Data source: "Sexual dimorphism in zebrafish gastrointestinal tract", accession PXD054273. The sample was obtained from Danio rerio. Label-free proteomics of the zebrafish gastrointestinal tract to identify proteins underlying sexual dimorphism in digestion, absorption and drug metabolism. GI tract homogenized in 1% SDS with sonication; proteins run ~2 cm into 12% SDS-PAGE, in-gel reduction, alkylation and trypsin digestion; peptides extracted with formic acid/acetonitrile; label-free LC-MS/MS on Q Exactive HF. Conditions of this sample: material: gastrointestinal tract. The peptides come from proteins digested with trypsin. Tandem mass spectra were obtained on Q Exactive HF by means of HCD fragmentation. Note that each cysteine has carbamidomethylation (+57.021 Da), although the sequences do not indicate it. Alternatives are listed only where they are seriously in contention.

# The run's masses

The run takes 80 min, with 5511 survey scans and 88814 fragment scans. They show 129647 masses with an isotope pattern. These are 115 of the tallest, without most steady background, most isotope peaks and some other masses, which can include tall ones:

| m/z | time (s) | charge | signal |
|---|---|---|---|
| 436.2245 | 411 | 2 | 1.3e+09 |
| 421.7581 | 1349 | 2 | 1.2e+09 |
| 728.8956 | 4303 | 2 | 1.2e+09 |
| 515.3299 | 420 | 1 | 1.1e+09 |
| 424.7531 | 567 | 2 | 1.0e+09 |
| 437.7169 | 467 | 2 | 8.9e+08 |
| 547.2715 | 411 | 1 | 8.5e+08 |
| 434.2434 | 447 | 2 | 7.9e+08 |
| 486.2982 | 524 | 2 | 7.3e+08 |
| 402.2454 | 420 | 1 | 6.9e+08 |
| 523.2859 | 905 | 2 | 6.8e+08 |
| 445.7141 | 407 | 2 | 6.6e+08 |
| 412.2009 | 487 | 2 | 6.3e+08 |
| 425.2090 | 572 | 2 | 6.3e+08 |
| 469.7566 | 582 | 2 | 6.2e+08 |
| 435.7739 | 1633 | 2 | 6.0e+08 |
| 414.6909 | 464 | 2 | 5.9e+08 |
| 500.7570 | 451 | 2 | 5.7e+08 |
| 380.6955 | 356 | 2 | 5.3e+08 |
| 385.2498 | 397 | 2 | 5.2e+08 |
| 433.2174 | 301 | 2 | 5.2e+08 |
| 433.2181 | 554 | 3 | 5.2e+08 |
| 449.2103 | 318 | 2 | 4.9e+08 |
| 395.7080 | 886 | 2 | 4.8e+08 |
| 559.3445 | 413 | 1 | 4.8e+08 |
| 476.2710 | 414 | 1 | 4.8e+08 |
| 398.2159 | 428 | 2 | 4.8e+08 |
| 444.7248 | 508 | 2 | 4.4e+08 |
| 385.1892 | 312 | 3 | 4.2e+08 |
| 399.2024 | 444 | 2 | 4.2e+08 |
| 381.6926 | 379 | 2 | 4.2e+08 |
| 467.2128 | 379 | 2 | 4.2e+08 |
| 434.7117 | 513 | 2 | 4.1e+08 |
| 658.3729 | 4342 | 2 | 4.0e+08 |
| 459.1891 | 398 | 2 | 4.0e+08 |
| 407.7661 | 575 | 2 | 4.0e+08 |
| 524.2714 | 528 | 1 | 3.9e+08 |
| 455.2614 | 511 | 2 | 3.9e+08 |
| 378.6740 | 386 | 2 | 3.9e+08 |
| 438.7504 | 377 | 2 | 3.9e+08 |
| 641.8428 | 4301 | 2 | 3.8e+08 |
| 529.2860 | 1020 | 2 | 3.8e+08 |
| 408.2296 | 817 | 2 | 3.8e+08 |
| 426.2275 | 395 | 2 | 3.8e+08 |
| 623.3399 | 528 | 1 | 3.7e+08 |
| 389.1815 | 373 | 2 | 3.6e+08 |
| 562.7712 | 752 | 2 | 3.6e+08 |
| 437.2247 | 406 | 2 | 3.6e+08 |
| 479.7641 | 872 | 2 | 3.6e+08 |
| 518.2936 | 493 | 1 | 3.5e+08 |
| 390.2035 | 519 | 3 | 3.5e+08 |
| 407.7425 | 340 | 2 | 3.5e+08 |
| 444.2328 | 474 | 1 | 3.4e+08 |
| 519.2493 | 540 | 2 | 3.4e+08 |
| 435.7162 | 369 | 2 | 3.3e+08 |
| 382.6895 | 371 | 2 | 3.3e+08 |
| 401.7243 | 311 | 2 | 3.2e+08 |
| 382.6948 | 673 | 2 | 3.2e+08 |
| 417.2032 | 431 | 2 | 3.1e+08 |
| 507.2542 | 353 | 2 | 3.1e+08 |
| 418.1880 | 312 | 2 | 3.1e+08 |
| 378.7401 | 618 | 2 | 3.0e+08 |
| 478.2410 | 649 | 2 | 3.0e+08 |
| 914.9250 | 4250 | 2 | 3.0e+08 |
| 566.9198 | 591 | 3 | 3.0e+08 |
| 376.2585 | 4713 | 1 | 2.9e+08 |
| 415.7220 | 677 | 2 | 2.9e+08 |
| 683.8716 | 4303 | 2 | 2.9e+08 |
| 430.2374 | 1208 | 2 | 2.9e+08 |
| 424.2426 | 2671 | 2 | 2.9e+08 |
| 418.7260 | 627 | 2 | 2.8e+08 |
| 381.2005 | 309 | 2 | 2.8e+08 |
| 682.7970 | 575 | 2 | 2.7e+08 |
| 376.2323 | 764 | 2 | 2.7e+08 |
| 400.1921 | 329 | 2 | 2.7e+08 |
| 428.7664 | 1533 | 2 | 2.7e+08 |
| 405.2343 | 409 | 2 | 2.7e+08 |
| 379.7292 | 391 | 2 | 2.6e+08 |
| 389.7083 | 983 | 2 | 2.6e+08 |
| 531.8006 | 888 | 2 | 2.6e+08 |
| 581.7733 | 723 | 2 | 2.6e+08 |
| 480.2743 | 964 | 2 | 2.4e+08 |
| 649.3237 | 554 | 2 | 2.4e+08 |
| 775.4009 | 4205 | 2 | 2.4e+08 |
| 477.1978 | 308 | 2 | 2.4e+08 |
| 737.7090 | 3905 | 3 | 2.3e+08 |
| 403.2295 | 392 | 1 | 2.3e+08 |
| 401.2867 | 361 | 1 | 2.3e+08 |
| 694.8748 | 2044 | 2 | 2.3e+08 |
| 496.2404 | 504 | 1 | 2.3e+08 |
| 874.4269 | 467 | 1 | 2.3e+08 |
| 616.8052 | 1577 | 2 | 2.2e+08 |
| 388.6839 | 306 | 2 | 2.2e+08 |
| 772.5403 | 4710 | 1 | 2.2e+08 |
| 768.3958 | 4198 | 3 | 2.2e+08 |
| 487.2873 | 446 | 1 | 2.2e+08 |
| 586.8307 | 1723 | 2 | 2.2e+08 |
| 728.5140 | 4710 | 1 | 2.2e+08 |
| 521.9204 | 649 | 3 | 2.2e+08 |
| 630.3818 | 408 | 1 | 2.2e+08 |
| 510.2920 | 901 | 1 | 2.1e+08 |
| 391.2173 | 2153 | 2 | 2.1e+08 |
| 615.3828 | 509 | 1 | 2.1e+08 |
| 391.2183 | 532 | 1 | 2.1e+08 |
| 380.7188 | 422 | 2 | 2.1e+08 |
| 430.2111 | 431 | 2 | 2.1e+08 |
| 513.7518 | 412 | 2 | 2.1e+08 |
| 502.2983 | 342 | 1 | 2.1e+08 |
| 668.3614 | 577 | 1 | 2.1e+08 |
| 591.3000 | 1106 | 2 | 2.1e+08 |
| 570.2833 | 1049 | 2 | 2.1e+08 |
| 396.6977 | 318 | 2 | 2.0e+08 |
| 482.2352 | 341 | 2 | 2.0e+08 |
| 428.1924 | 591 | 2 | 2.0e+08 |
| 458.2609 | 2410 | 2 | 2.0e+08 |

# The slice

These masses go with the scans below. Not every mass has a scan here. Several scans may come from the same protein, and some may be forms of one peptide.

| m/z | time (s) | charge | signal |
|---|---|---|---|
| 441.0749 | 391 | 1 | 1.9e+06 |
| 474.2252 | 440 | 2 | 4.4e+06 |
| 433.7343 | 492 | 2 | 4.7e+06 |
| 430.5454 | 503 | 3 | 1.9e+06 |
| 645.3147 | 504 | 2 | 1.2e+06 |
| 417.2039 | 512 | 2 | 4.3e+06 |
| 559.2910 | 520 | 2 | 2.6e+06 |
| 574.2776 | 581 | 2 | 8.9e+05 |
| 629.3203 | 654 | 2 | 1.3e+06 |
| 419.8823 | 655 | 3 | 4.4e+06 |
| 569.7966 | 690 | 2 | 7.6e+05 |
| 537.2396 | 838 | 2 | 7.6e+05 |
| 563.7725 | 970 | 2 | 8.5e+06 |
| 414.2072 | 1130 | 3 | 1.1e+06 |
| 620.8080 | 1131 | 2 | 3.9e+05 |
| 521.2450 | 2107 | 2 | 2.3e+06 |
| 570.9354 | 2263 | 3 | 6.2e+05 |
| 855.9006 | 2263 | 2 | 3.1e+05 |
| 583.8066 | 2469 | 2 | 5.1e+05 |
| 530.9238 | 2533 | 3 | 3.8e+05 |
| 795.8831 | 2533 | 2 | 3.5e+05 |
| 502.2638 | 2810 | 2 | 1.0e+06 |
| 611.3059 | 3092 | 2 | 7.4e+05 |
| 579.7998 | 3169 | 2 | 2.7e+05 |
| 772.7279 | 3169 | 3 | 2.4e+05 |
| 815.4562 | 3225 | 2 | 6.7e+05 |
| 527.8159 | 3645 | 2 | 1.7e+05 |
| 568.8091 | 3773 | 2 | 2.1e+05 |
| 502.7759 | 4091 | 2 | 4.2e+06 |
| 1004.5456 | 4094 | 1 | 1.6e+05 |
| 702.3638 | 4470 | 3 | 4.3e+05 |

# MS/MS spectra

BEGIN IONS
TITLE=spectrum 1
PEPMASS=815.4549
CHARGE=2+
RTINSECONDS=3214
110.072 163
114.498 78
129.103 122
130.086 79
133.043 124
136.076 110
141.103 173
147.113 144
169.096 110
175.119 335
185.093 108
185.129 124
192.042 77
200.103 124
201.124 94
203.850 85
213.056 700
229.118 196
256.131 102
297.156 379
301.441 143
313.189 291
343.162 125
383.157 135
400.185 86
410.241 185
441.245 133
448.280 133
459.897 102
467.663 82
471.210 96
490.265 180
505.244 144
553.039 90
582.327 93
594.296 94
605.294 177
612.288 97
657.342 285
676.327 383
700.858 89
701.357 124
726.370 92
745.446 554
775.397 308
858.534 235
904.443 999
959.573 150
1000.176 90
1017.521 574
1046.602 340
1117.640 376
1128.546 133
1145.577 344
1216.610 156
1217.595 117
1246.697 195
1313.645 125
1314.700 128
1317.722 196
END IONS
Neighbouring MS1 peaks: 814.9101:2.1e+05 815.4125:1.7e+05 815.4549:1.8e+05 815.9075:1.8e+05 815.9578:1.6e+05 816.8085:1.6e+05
Labelled peaks:
| m/z | ion |
|---|---|
| 129.103 | y1-18 |
| 130.086 | y1-17 |
| 147.113 | y1 |
| 185.129 | b2 |
| 313.189 | b3 |
| 400.185 | int(AQAE) |
| 448.280 | y4 |
| 745.446 | y7 |
| 858.534 | y8 |
| 959.573 | y9 |
| 1046.602 | y10 |
| 1117.640 | y11 |
| 1246.697 | y12 |
| 1317.722 | y13 |
Possible identities:
* LAQAEASTLPSISITK [0.99]
From: Bifunctional 3'-phosphoadenosine 5'-phosphosulfate synthase 2a (papss2a, A0JPF3)
Apparently also in the isolation window: IDSPAQIEVADVTDR (2+), giving y1 175.119, b2 229.118, y4 490.265, y5 605.294, y6 676.327, y7 775.397, y8 904.443, y9 1017.521, y10 1145.577

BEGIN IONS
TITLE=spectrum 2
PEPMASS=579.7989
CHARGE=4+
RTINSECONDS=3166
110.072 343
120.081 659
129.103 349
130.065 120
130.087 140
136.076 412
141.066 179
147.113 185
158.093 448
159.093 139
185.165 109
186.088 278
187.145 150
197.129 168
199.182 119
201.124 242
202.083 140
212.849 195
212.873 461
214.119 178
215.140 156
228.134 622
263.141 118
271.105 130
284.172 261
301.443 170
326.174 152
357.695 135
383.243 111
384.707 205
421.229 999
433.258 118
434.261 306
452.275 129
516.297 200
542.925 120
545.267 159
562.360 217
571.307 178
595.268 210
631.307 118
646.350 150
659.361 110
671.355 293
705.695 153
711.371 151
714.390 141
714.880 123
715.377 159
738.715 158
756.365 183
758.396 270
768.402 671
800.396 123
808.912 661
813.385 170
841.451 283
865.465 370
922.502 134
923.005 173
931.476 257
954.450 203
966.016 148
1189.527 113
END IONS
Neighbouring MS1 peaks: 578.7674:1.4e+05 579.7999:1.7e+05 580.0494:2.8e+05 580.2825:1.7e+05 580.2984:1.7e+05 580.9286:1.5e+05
Labelled peaks:
| m/z | ion |
|---|---|
| 110.072 | immonium H |
| 120.081 | immonium F |
| 158.093 | a2 |
| 186.088 | b2 |
| 646.350 | y12(2+) |
| 714.880 | y13(2+) |
| 715.377 | y13(2+) isotope |
| 758.396 | y14(2+) |
| 865.465 | y16(2+) |
Possible identities:
* NASNSLITSHFRPSGDSSIIGR [0.90]
From: Triacylglycerol hydrolase DDHD2 (ddhd2, A0AC58GLX6)

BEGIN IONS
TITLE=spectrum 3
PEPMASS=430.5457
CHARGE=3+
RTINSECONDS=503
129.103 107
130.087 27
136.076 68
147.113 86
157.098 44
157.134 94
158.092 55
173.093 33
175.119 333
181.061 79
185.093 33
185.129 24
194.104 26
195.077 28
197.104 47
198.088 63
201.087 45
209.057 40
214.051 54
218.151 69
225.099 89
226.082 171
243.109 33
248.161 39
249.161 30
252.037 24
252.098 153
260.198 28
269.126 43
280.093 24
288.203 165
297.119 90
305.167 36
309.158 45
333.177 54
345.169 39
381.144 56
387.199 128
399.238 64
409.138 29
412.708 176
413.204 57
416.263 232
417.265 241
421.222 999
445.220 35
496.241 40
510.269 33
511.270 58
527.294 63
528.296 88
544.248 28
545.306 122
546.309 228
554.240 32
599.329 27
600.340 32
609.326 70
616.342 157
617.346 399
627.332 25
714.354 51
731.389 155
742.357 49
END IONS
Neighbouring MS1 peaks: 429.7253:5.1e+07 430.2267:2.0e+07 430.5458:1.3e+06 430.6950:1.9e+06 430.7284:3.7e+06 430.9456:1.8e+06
Labelled peaks:
| m/z | ion |
|---|---|
| 129.103 | y1-18 |
| 130.087 | y1-17 |
| 147.113 | y1 |
| 157.134 | a2 |
| 173.093 | y3-18(2+) |
| 185.129 | b2 |
| 248.161 | y2 |
| 445.220 | y8(2+) |
| 544.248 | y10-18(2+) |
Possible identities:
* AIESPAKDDDTK [0.90]
From: Receptor expression-enhancing protein 5 (reep5, Q6PBX9)

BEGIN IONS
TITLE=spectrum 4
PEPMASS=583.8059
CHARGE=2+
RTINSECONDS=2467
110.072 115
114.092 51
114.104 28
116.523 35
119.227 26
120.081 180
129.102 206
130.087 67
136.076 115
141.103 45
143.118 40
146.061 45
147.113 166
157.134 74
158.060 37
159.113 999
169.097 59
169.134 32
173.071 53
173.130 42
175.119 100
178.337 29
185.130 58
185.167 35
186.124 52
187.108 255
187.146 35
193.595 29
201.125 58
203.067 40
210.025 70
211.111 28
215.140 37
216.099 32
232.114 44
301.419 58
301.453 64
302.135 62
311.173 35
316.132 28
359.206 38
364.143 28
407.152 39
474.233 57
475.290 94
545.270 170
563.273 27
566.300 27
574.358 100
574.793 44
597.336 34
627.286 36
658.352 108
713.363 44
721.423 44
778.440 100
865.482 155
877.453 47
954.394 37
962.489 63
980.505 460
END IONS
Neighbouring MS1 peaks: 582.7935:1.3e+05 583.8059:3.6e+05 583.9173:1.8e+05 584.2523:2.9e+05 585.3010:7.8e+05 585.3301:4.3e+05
Labelled peaks:
| m/z | ion |
|---|---|
| 120.081 | immonium F |
| 129.102 | y1-18 |
| 130.087 | y1-17 |
| 147.113 | y1 |
| 159.113 | a2 |
| 169.097 | b2-18 |
| 187.108 | b2 |
| 187.146 | int(TL-28) |
| 203.067 | int(DS) |
| 215.140 | int(TL) |
| 216.099 | int(NT) |
| 302.135 | b3 |
| 475.290 | y4 |
| 574.358 | y5 |
| 574.793 | parent-18(2+) |
| 721.423 | y6 |
| 778.440 | y7 |
| 865.482 | y8 |
| 962.489 | y9-18 |
| 980.505 | y9 |
Possible identities:
* SVDSGFVNTLK [0.99]
From: Palmitoyltransferase ZDHHC9 (zdhhc9, F1R013)

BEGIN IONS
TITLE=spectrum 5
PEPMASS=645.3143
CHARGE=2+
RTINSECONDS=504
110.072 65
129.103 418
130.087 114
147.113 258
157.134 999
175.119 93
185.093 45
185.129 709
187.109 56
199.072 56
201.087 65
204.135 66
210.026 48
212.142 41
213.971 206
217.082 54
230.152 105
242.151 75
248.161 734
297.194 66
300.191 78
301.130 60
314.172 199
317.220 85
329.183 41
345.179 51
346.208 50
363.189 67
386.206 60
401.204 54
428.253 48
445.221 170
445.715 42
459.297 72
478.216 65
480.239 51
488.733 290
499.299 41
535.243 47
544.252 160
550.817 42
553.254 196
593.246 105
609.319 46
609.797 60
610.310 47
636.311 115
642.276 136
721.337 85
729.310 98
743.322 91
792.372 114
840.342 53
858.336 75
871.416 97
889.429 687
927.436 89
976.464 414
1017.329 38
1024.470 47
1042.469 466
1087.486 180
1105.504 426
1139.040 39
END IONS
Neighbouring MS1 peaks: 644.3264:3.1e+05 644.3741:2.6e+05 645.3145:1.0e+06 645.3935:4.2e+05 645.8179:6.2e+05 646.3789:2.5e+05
The same neutral mass as scan 3, at another charge and at about the same time. Shared peaks include scan 3's b2, y1, y2 and y8(2+).
Labelled peaks:
| m/z | ion |
|---|---|
| 129.103 | y1-18 |
| 130.087 | y1-17 |
| 147.113 | y1 |
| 157.134 | a2 |
| 185.093 | int(SP) |
| 185.129 | b2 |
| 199.072 | int(ES-18) |
| 217.082 | int(ES) |
| 230.152 | y2-18 |
| 248.161 | y2 |
| 297.194 | int(PAK) |
| 314.172 | b3 |
| 345.179 | y3-18 |
| 363.189 | y3 |
| 401.204 | b4 |
| 445.221 | y8(2+) |
| 478.216 | y4 |
| 488.733 | y9(2+) |
| 544.252 | y10-18(2+) |
| 553.254 | y10(2+) |
| 593.246 | y5 |
| 609.797 | y11(2+) |
| 636.311 | parent-18(2+) |
| 642.276 | int(PAKDDD) |
| 721.337 | y6 |
| 792.372 | y7 |
| 871.416 | y8-18 |
| 889.429 | y8 |
| 927.436 | b9 |
| 976.464 | y9 |
| 1024.470 | b10-18 |
| 1042.469 | b10 |
| 1087.486 | y10-18 |
| 1105.504 | y10 |
Possible identities:
* AIESPAKDDDTK [0.99]
From: Receptor expression-enhancing protein 5 (reep5, Q6PBX9)

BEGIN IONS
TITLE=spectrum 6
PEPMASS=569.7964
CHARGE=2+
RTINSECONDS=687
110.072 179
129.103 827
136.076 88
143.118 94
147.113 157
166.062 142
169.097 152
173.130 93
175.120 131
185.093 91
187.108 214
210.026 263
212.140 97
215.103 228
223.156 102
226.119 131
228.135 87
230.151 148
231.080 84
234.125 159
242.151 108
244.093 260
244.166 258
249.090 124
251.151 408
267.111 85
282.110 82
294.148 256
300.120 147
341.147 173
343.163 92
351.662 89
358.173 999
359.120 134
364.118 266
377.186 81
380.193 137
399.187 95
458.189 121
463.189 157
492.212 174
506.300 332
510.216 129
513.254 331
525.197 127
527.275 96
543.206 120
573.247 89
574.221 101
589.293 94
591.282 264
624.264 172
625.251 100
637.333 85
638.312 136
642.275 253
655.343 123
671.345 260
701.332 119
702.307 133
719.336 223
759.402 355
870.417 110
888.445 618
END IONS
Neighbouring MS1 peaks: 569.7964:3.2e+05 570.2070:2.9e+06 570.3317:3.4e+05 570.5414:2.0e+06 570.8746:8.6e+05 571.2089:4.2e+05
Labelled peaks:
| m/z | ion |
|---|---|
| 110.072 | immonium H |
| 175.120 | y1 |
| 223.156 | a2 |
| 251.151 | b2 |
| 380.193 | b3 |
| 513.254 | y9(2+) |
| 589.293 | y5 |
| 637.333 | b6 |
| 759.402 | y7 |
| 888.445 | y8 |
Possible identities:
* LHEGLSPTER [0.99]
From: Activating signal cointegrator 1 complex subunit 3 (snrnp200, B0S754)

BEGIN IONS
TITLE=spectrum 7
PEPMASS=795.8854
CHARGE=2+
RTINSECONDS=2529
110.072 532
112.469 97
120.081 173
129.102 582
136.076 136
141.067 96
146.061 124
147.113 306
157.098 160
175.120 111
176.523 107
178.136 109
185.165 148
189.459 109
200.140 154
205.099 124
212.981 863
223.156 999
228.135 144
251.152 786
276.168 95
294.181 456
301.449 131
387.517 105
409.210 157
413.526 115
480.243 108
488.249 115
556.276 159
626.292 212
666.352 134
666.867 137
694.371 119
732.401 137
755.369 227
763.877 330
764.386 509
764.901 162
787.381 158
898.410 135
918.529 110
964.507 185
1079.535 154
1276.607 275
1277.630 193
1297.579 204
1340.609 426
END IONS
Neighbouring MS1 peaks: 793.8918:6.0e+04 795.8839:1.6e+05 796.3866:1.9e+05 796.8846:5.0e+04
Labelled peaks:
| m/z | ion |
|---|---|
| 110.072 | immonium H |
| 120.081 | immonium F |
| 129.102 | y1-18 |
| 147.113 | y1 |
| 200.140 | int(IN-28) |
| 223.156 | a2 |
| 228.135 | int(IN) |
| 251.152 | b2 |
| 276.168 | y2-18 |
| 294.181 | y2 |
| 409.210 | y3 |
| 480.243 | y4 |
| 763.877 | parent-64(2+) |
| 787.381 | parent-17(2+) |
| 898.410 | b8 |
| 964.507 | y9 |
| 1079.535 | y10 |
| 1276.607 | y12-64 |
| 1297.579 | b12 |
| 1340.609 | y12 |
Possible identities:
* HINM[+15.9949]DGTINVADFK [0.99]
From: Activating signal cointegrator 1 complex subunit 3 (snrnp200, B0S754)

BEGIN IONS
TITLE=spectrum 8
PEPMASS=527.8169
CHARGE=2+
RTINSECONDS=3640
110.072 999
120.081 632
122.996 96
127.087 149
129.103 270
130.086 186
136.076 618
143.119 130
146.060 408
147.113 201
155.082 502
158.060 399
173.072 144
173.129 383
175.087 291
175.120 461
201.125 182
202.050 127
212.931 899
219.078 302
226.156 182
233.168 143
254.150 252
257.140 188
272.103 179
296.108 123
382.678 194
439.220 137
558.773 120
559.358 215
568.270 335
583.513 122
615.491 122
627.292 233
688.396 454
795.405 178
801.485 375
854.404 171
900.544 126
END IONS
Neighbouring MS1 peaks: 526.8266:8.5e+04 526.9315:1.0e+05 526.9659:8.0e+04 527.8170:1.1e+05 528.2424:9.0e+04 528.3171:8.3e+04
Labelled peaks:
| m/z | ion |
|---|---|
| 127.087 | a2 |
| 155.082 | b2 |
| 175.120 | y1 |
| 226.156 | a3 |
| 254.150 | b3 |
| 559.358 | y5 |
| 688.396 | y6 |
| 801.485 | y7 |
| 900.544 | y8 |
Possible identities:
* GPVLESLIAR [0.99]
From: Activating signal cointegrator 1 complex subunit 3 (snrnp200, B0S754)

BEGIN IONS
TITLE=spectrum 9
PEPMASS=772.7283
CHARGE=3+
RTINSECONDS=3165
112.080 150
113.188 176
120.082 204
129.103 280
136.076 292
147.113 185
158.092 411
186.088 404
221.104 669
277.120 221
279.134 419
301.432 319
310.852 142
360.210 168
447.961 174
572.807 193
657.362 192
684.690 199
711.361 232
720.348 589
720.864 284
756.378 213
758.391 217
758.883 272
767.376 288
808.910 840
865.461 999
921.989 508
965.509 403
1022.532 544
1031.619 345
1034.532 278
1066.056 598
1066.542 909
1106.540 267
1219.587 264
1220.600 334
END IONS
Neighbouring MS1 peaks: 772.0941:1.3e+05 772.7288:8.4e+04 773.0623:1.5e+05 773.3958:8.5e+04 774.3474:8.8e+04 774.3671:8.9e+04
The same neutral mass as scan 2, at another charge and at about the same time. Shared peaks include scan 2's b2, y14(2+) and y16(2+).
Labelled peaks:
| m/z | ion |
|---|---|
| 120.082 | immonium F |
| 158.092 | a2 |
| 186.088 | b2 |
| 572.807 | y11(2+) |
| 758.391 | y14(2+) |
| 808.910 | y15(2+) |
| 865.461 | y16(2+) |
| 921.989 | y17(2+) |
| 965.509 | y18(2+) |
| 1022.532 | y19(2+) |
| 1066.056 | y20(2+) |
Possible identities:
* NASNSLITSHFRPSGDSSIIGR [0.90]
From: Triacylglycerol hydrolase DDHD2 (ddhd2, A0AC58GLX6)

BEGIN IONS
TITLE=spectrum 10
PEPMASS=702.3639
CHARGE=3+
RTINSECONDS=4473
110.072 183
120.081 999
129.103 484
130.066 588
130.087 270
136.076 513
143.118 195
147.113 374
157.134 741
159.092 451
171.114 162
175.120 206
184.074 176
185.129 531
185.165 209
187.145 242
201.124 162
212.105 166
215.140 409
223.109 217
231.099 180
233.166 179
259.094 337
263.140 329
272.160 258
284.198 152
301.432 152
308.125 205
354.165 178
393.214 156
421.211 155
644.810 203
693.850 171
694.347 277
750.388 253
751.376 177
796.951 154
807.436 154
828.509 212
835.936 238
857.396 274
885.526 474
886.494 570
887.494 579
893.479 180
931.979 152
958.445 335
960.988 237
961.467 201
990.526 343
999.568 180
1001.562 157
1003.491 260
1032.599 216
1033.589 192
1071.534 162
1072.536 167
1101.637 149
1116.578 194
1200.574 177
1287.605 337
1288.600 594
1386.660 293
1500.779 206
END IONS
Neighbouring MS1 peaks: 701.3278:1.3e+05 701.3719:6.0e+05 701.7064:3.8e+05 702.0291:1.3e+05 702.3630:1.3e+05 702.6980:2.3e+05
Labelled peaks:
| m/z | ion |
|---|---|
| 110.072 | immonium H |
| 129.103 | y1-18 |
| 130.087 | y1-17 |
| 136.076 | immonium Y |
| 147.113 | y1 |
| 157.134 | a2 |
| 185.129 | b2 |
| 272.160 | b3 |
| 284.198 | int(GII) |
| 308.125 | int(SYG) |
| 421.211 | int(SYGI) |
| 693.850 | y12(2+) |
| 694.347 | y12(2+) isotope |
| 750.388 | y13(2+) |
| 857.396 | y7 |
| 958.445 | y8 |
| 1071.534 | y9 |
| 1072.536 | y9 isotope |
| 1200.574 | y10 |
| 1287.605 | y11 |
| 1288.600 | y11 isotope |
| 1386.660 | y12 |
Possible identities:
* LASYGIIVSELTGDHQLCK as its M+1 isotope [0.99]
From: Activating signal cointegrator 1 complex subunit 3 (snrnp200, B0S754)

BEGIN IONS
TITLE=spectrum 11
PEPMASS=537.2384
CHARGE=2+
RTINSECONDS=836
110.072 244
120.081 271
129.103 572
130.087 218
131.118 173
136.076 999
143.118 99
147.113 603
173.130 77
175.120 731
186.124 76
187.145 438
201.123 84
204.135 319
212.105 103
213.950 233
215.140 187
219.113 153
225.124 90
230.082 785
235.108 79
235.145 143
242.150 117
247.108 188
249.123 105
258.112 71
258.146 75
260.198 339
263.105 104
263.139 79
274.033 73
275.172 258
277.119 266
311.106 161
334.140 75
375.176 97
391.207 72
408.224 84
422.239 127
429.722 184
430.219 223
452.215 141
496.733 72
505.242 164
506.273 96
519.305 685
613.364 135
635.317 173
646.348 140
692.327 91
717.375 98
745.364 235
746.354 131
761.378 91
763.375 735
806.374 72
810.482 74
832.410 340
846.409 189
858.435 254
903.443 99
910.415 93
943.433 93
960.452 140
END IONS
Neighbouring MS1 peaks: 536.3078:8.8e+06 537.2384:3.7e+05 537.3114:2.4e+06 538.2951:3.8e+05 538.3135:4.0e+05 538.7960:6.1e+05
Labelled peaks:
| m/z | ion |
|---|---|
| 136.076 | immonium Y |
| 175.120 | y1 |
| 247.108 | b2-64 |
| 311.106 | b2 |
| 375.176 | y2-18 |
| 505.242 | parent-64(2+) |
| 506.273 | y3 |
| 635.317 | y4 |
| 745.364 | y5-18 |
| 746.354 | y5-17 |
| 763.375 | y5 |
| 846.409 | y6-64 |
| 910.415 | y6 |
Possible identities:
* YM[+15.9949]QELW[+31.9898]R [0.90]
From: Ribosomal protein L15 (rpl15, Q6DHS3)

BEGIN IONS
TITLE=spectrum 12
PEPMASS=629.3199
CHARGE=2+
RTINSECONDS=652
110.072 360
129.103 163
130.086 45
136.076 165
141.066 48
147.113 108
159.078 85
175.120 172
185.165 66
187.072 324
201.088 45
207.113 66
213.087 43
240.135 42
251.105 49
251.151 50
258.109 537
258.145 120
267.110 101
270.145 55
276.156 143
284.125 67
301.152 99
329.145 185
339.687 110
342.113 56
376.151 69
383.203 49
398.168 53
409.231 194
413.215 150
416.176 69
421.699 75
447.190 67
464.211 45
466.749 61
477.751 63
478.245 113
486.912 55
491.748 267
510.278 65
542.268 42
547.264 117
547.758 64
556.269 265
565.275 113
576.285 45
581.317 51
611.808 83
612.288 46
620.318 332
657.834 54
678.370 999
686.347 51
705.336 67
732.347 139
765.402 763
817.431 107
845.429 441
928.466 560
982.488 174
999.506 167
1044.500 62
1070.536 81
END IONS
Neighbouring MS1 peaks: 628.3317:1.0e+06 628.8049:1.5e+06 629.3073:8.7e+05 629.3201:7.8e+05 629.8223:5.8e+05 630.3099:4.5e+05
Labelled peaks:
| m/z | ion |
|---|---|
| 110.072 | immonium H |
| 129.103 | y1-18 |
| 130.086 | y1-17 |
| 147.113 | y1 |
| 258.145 | y2-18 |
| 276.156 | y2 |
| 413.215 | y3 |
| 491.748 | b8(2+) |
| 547.264 | b4 |
| 547.758 | b9-17(2+) |
| 556.269 | b9(2+) |
| 620.318 | parent-18(2+) |
| 732.347 | b6 |
| 817.431 | a7 |
| 845.429 | b7 |
| 982.488 | b8 |
Possible identities:
* QRFDNALHEK [0.99]
From: Receptor expression-enhancing protein 5 (reep5, Q6PBX9)

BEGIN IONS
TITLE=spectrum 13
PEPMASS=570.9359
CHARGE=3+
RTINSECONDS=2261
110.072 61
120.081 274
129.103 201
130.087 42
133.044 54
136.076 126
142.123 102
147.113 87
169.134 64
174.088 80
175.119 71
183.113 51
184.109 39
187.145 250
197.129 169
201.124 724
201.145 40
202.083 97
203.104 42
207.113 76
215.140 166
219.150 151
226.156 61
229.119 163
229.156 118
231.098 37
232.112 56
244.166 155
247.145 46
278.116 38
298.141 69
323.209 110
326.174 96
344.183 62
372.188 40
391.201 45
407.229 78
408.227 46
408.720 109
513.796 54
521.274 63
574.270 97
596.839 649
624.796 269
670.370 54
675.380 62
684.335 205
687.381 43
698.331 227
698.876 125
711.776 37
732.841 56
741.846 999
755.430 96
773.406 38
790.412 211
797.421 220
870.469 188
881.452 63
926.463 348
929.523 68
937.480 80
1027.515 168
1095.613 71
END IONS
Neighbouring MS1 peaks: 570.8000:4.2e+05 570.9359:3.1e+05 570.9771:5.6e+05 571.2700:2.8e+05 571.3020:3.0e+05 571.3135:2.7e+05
Labelled peaks:
| m/z | ion |
|---|---|
| 120.081 | immonium F |
| 175.119 | y1 |
| 201.124 | a2 |
| 229.119 | b2 |
| 298.141 | b3-18 |
| 408.720 | y6(2+) |
| 574.270 | y9(2+) |
| 624.796 | y10(2+) |
| 698.331 | y11(2+) |
| 732.841 | y12-18(2+) |
| 741.846 | y12(2+) |
Possible identities:
* DLSFTSEDREENIR [0.90]
From: Bifunctional 3'-phosphoadenosine 5'-phosphosulfate synthase 2a (papss2a, A0JPF3)

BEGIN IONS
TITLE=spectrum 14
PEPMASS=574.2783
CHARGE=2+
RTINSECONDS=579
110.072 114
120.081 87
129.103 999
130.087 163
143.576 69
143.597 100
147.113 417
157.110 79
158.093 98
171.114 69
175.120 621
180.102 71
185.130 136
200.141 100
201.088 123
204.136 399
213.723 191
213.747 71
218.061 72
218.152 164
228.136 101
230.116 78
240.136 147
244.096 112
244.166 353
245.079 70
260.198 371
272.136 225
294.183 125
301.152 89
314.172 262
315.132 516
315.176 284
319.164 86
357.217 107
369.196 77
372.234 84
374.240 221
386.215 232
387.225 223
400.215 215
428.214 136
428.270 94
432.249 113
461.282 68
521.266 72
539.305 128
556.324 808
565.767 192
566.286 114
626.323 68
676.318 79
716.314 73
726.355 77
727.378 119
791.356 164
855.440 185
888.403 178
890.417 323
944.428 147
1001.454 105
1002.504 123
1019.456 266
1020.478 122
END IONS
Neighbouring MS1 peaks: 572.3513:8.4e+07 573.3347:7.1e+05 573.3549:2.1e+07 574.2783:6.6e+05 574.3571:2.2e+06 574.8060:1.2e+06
Labelled peaks:
| m/z | ion |
|---|---|
| 129.103 | y1-18 |
| 130.087 | y1-17 |
| 147.113 | y1 |
| 204.136 | y2 |
| 240.136 | b2-18 |
| 301.152 | y3-18 |
| 319.164 | y3 |
| 357.217 | b3 |
| 432.249 | y4 |
| 565.767 | parent-17(2+) |
| 676.318 | y6 |
| 716.314 | b6 |
| 791.356 | y7 |
| 890.417 | y8 |
| 944.428 | b8 |
| 1001.454 | b9 |
| 1019.456 | y9 |
Possible identities:
* KEVDEDLDGK [0.99]
From: EF-hand domain family, member D2 (efhd2, Q1LVD7)

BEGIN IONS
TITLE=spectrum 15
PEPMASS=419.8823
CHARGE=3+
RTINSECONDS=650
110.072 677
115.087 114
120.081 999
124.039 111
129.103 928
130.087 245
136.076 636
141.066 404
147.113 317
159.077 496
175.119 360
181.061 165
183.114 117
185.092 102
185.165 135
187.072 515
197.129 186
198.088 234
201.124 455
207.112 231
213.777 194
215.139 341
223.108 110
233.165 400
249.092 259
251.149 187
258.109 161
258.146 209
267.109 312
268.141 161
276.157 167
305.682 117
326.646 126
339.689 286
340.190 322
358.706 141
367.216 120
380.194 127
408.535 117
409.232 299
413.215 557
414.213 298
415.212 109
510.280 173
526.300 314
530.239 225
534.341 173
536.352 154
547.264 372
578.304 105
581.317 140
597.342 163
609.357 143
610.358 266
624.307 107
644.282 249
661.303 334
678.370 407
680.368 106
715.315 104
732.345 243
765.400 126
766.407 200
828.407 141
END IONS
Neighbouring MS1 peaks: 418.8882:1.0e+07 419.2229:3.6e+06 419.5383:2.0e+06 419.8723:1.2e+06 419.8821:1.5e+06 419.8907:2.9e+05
The same neutral mass as scan 12, at another charge and at about the same time. Shared peaks include that scan's b4, b6, y1, y2 and y3.
Labelled peaks:
| m/z | ion |
|---|---|
| 110.072 | immonium H |
| 120.081 | immonium F |
| 129.103 | y1-18 |
| 130.087 | y1-17 |
| 147.113 | y1 |
| 207.112 | y3(2+) |
| 258.146 | y2-18 |
| 268.141 | b2-17 |
| 276.157 | y2 |
| 380.194 | int(LHE) |
| 413.215 | y3 |
| 414.213 | parent-17(3+) |
| 415.212 | b3-17 |
| 526.300 | y4 |
| 530.239 | b4-17 |
| 547.264 | b4 |
| 597.342 | y5 |
| 644.282 | b5-17 |
| 661.303 | b5 |
| 715.315 | b6-17 |
| 732.345 | b6 |
| 828.407 | b7-17 |
Possible identities:
* QRFDNALHEK [0.99]
From: Receptor expression-enhancing protein 5 (reep5, Q6PBX9)

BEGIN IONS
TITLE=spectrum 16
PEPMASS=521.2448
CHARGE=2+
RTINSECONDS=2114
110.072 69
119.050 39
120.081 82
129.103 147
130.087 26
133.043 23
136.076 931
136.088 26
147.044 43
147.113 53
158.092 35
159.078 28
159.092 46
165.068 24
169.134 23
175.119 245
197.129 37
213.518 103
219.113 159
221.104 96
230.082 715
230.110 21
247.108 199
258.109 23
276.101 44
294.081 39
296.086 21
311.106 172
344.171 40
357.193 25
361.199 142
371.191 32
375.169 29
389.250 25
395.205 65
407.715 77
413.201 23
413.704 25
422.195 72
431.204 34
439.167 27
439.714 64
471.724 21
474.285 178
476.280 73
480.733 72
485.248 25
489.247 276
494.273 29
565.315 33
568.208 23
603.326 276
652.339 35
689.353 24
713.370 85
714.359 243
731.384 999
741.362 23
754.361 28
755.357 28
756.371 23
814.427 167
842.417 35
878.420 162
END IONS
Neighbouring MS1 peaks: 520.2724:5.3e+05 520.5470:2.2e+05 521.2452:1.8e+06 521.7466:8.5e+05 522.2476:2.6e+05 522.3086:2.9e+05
Relative to scan 11, this peptide measures about 31.99 Da lighter. Recurring here: scan 11's b2 and y1. Shifted by that mass: that scan's y3 to 474.285, y4 to 603.326, y5 to 731.384, y6 to 878.420.
Labelled peaks:
| m/z | ion |
|---|---|
| 136.076 | immonium Y |
| 158.092 | y1-17 |
| 159.092 | immonium W |
| 175.119 | y1 |
| 247.108 | b2-64 |
| 258.109 | int(QE) |
| 276.101 | int(M[+15.9949]Q) |
| 311.106 | b2 |
| 344.171 | y2-17 |
| 357.193 | y5-18(2+) |
| 361.199 | y2 |
| 371.191 | int(QEL) |
| 375.169 | b3-64 |
| 407.715 | y6-64(2+) |
| 431.204 | y6-17(2+) |
| 439.167 | b3 |
| 439.714 | y6(2+) |
| 474.285 | y3 |
| 489.247 | parent-64(2+) |
| 568.208 | b4 |
| 603.326 | y4 |
| 713.370 | y5-18 |
| 714.359 | y5-17 |
| 731.384 | y5 |
| 814.427 | y6-64 |
| 878.420 | y6 |
Possible identities:
* YM[+15.9949]QELWR [0.99]
From: Ribosomal protein L15 (rpl15, Q6DHS3)

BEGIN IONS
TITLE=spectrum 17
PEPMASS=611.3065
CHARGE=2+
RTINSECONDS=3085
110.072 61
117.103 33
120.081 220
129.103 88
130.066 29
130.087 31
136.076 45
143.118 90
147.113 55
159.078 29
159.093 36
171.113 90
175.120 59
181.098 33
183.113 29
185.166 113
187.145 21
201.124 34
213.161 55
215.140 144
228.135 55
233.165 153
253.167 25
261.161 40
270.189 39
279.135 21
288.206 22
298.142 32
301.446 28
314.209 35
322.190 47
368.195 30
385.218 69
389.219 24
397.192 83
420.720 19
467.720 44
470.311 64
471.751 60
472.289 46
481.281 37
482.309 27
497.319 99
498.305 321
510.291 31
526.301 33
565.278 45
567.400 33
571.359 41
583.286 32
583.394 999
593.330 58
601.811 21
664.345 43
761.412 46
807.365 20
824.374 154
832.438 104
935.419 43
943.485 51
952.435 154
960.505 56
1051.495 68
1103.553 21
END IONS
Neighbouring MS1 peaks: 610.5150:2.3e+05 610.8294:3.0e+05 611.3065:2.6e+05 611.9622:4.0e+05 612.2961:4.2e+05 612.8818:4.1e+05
Labelled peaks:
| m/z | ion |
|---|---|
| 120.081 | immonium F |
| 143.118 | a2 |
| 171.113 | b2 |
| 175.120 | y1 |
| 322.190 | y2 |
| 467.720 | y7-18(2+) |
| 565.278 | y4 |
| 664.345 | y5 |
| 807.365 | y6-17 |
| 824.374 | y6 |
| 935.419 | y7-17 |
| 952.435 | y7 |
| 1051.495 | y8 |
Possible identities:
* GIVQCVNEFR [0.99]
From: Triacylglycerol hydrolase DDHD2 (ddhd2, A0AC58GLX6)

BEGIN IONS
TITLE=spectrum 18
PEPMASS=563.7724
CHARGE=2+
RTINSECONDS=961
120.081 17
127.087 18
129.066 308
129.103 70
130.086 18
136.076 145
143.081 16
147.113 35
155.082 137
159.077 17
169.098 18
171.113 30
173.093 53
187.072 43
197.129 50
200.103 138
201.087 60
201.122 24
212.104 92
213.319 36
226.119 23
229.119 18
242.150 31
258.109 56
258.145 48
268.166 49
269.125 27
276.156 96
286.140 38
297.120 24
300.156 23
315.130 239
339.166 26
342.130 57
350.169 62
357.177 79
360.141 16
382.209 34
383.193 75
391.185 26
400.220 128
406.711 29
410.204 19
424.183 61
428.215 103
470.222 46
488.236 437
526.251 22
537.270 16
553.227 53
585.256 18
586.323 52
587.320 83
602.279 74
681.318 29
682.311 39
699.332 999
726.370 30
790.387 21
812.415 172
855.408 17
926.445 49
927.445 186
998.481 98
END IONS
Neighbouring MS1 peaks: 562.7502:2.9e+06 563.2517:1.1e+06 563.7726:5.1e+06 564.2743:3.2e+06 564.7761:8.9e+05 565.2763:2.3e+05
Labelled peaks:
| m/z | ion |
|---|---|
| 129.103 | y1-18 |
| 130.086 | y1-17 |
| 136.076 | immonium Y |
| 147.113 | y1 |
| 159.077 | int(AD-28) |
| 187.072 | int(AD) |
| 200.103 | b2 |
| 201.122 | int(DI-28) |
| 229.119 | int(DI) |
| 297.120 | b3-18 |
| 300.156 | int(ADI) |
| 315.130 | b3 |
| 350.169 | y6(2+) |
| 400.220 | a4 |
| 406.711 | y7(2+) |
| 410.204 | b4-18 |
| 428.215 | b4 |
| 681.318 | y6-18 |
| 682.311 | y6-17 |
| 699.332 | y6 |
| 812.415 | y7 |
| 927.445 | y8 |
| 998.481 | y9 |
Possible identities:
* QADINSTSYK [0.60]

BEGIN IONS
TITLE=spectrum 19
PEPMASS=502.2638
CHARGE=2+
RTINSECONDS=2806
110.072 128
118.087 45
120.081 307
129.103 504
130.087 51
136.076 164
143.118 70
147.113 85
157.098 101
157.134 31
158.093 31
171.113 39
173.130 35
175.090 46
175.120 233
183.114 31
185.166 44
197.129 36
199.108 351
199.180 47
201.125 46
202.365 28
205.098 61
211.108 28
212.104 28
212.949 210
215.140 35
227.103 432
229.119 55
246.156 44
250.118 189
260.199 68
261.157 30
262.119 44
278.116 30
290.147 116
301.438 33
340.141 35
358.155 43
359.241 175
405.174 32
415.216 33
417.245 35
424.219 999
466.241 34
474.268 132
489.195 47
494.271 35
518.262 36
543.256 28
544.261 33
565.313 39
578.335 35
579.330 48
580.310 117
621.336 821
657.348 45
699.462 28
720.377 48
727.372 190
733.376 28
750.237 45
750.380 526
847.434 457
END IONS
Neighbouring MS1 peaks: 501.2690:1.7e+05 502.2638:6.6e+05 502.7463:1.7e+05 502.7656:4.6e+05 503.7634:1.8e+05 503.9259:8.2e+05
Labelled peaks:
| m/z | ion |
|---|---|
| 120.081 | immonium F |
| 129.103 | a2 |
| 157.098 | b2 |
| 158.093 | y1-17 |
| 175.120 | y1 |
| 197.129 | int(VP) |
| 199.108 | int(PE-28) |
| 201.125 | int(DI-28) |
| 227.103 | int(PE) |
| 229.119 | int(DI) |
| 246.156 | y2 |
| 359.241 | y3 |
| 415.216 | y7-18(2+) |
| 424.219 | y7(2+) |
| 474.268 | y4 |
| 489.195 | int(PEFD) |
| 621.336 | y5 |
| 750.380 | y6 |
| 847.434 | y7 |
Possible identities:
* GVPEFDIAR [0.99]
From: Transmembrane channel-like protein (tmc5, E7FDU7)

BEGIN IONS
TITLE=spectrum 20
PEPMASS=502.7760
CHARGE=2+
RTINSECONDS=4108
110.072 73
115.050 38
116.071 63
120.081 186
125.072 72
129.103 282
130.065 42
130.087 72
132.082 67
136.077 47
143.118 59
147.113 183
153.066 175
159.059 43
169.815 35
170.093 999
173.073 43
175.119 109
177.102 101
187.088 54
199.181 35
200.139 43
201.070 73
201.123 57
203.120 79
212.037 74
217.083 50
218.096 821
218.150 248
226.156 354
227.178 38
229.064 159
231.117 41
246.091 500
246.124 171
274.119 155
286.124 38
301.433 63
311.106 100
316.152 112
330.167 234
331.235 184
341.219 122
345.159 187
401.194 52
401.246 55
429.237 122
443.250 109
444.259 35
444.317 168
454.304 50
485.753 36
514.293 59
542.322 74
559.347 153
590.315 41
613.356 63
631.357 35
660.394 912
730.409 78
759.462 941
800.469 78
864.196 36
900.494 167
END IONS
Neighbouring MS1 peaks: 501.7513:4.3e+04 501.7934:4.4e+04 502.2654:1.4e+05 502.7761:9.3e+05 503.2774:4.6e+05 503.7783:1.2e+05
Labelled peaks:
| m/z | ion |
|---|---|
| 129.103 | y1-18 |
| 130.087 | y1-17 |
| 147.113 | y1 |
| 200.139 | y2-18 |
| 201.123 | y2-17 |
| 203.120 | int(MV-28) |
| 217.083 | int(TD) |
| 218.096 | a2 |
| 218.150 | y2 |
| 229.064 | b2-17 |
| 231.117 | int(MV) |
| 246.091 | b2 |
| 316.152 | int(VTD) |
| 330.167 | int(TDL) |
| 331.235 | y3 |
| 345.159 | b3 |
| 429.237 | int(VTDL) |
| 443.250 | int(TDLL) |
| 444.317 | y4 |
| 542.322 | y5-17 |
| 559.347 | y5 |
| 660.394 | y6 |
| 759.462 | y7 |
Possible identities:
* NMVTDLLAK [0.99]
From: Receptor expression-enhancing protein 5 (reep5, Q6PBX9)

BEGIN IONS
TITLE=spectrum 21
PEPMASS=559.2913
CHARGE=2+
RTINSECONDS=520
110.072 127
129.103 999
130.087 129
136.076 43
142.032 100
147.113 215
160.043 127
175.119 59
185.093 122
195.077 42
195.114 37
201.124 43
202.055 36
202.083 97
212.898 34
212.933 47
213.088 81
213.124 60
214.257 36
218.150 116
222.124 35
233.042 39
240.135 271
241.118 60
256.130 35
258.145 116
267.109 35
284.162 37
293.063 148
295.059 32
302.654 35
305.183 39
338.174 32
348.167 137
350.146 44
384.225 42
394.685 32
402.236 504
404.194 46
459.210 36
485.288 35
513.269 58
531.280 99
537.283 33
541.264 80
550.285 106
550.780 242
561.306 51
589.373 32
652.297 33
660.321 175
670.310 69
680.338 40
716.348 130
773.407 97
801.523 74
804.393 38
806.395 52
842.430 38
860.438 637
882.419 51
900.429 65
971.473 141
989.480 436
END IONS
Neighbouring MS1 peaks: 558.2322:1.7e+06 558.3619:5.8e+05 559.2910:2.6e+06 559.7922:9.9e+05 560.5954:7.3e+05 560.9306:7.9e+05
Labelled peaks:
| m/z | ion |
|---|---|
| 129.103 | y1-18 |
| 130.087 | y1-17 |
| 147.113 | y1 |
| 185.093 | int(PS) |
| 201.124 | y2-17 |
| 218.150 | y2 |
| 240.135 | b2-18 |
| 241.118 | b2-17 |
| 256.130 | int(PSA) |
| 258.145 | b2 |
| 305.183 | y3 |
| 384.225 | y4-18 |
| 402.236 | y4 |
| 459.210 | int(ESIE) |
| 513.269 | y5-18 |
| 531.280 | y5 |
| 550.285 | parent-18(2+) |
| 550.780 | parent-17(2+) |
| 660.321 | y6 |
| 716.348 | b6 |
| 773.407 | y7 |
| 842.430 | y8-18 |
| 860.438 | y8 |
| 882.419 | b8-18 |
| 900.429 | b8 |
| 971.473 | b9 |
| 989.480 | y9 |
Possible identities:
* KESIEEPSAK [0.99]
From: Activating signal cointegrator 1 complex subunit 3 (snrnp200, B0S754)

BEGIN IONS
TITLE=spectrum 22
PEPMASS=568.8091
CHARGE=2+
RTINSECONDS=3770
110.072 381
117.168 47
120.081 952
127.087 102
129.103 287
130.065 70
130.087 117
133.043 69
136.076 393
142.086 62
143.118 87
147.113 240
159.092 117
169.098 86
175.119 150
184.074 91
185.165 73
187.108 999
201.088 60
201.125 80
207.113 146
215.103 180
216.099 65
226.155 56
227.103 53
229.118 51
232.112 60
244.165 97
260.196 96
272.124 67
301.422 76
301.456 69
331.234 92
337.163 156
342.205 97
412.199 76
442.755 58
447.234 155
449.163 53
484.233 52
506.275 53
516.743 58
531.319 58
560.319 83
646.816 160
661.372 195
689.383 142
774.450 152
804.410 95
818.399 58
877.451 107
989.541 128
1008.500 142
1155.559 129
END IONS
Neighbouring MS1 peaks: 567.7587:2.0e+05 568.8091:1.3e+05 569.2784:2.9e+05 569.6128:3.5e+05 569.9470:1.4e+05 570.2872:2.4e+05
Labelled peaks:
| m/z | ion |
|---|---|
| 120.081 | immonium F |
| 129.103 | y1-18 |
| 130.087 | y1-17 |
| 147.113 | y1 |
| 159.092 | immonium W |
| 207.113 | a2 |
| 442.755 | y7-18(2+) |
| 447.234 | y3 |
| 560.319 | y4 |
| 661.372 | y5 |
| 774.450 | y6 |
| 989.541 | y8 |
Possible identities:
* FSQITLNWK [0.99]
From: Uncharacterized LOC103911589 (LOC103911589, A0A0G2KSF3)

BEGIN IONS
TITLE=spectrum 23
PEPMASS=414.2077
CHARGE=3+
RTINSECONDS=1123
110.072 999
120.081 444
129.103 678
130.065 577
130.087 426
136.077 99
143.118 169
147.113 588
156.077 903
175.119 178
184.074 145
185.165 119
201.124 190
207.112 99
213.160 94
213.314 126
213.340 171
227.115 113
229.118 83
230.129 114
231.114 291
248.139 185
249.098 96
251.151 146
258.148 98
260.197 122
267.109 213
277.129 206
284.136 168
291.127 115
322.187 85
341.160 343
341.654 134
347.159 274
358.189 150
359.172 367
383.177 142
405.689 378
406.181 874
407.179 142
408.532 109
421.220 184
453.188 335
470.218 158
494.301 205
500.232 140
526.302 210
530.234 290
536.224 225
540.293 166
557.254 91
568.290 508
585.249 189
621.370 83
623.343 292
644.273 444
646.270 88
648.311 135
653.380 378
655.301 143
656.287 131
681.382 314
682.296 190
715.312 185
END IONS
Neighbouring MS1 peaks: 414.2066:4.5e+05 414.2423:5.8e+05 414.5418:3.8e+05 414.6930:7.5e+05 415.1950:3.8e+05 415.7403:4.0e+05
Compared with scan 15, this peptide measures about 17.02 Da lighter. Recurring here: scan 15's y1, y3(2+) and y4. Moved by the same mass: scan 15's b4 to 530.234, b5 to 644.273, b6 to 715.312.
Labelled peaks:
| m/z | ion |
|---|---|
| 110.072 | immonium H |
| 120.081 | immonium F |
| 129.103 | y1-18 |
| 130.065 | y2-17(2+) |
| 130.087 | y1-17 |
| 147.113 | y1 |
| 207.112 | y3(2+) |
| 258.148 | y2-18 |
| 322.187 | int(ALH) |
| 408.532 | parent-17(3+) |
| 526.302 | y4 |
| 530.234 | b4 |
| 644.273 | b5 |
| 715.312 | b6 |
Possible identities:
* [-17.0265]-QRFDNALHEK [0.99]
From: Receptor expression-enhancing protein 5 (reep5, Q6PBX9)

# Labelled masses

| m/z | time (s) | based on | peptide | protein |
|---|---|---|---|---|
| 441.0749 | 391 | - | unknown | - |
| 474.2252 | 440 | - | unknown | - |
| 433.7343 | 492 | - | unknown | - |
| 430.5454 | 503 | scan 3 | AIESPAKDDDTK | reep5 |
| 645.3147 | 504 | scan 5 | AIESPAKDDDTK | reep5 |
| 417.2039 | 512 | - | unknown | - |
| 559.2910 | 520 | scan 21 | KESIEEPSAK | snrnp200 |
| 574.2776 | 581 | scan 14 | KEVDEDLDGK | efhd2 |
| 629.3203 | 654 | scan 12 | QRFDNALHEK | reep5 |
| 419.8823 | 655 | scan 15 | QRFDNALHEK | reep5 |
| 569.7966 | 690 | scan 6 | LHEGLSPTER | snrnp200 |
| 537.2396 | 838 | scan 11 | YM[+15.9949]QELW[+31.9898]R | rpl15 |
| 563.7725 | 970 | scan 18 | QADINSTSYK (uncertain) | - |
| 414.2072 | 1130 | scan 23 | [-17.0265]-QRFDNALHEK | reep5 |
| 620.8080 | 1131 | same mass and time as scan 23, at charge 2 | [-17.0265]-QRFDNALHEK | reep5 |
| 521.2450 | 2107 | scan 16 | YM[+15.9949]QELWR | rpl15 |
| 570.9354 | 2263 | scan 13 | DLSFTSEDREENIR | papss2a |
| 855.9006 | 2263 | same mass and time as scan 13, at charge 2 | DLSFTSEDREENIR | papss2a |
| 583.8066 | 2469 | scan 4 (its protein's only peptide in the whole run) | SVDSGFVNTLK | zdhhc9 (rests on one peptide) |
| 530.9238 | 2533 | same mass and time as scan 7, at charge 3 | HINM[+15.9949]DGTINVADFK | snrnp200 |
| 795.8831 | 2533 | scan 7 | HINM[+15.9949]DGTINVADFK | snrnp200 |
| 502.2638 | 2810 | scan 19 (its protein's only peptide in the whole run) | GVPEFDIAR | tmc5 (rests on one peptide) |
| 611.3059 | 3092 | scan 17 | GIVQCVNEFR | ddhd2 |
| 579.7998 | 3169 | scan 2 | NASNSLITSHFRPSGDSSIIGR | ddhd2 |
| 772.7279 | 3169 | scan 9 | NASNSLITSHFRPSGDSSIIGR | ddhd2 |
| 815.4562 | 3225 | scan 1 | LAQAEASTLPSISITK | papss2a |
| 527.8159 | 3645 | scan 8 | GPVLESLIAR | snrnp200 |
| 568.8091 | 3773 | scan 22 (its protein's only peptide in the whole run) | FSQITLNWK | Uncharacterized LOC103911589 (A0A0G2KSF3) (rests on one peptide) |
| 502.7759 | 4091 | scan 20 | NMVTDLLAK | reep5 |
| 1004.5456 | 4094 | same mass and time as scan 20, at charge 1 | NMVTDLLAK | reep5 |
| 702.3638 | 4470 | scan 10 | LASYGIIVSELTGDHQLCK as its M+1 isotope | snrnp200 |

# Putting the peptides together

- Scans 1 and 13: 2 peptides of Bifunctional 3'-phosphoadenosine 5'-phosphosulfate synthase 2a (papss2a, A0JPF3). These scans cover residues 85-98 and 233-248 of its 612 residues.
- Scans 2, 9 and 17: 2 peptides of Triacylglycerol hydrolase DDHD2 (ddhd2, A0AC58GLX6). These scans cover residues 203-234 of its 670 residues.
- Scans 3, 5, 12, 15, 20 and 23: 3 peptides of Receptor expression-enhancing protein 5 (reep5, Q6PBX9). These scans cover residues 7-25 and 74-85 of its 189 residues.
- Scans 6, 7, 8, 10 and 21: 5 peptides of Activating signal cointegrator 1 complex subunit 3 (snrnp200, B0S754). These scans cover residues 521-534, 556-574, 622-631, 1046-1055 and 1616-1625 of its 2134 residues.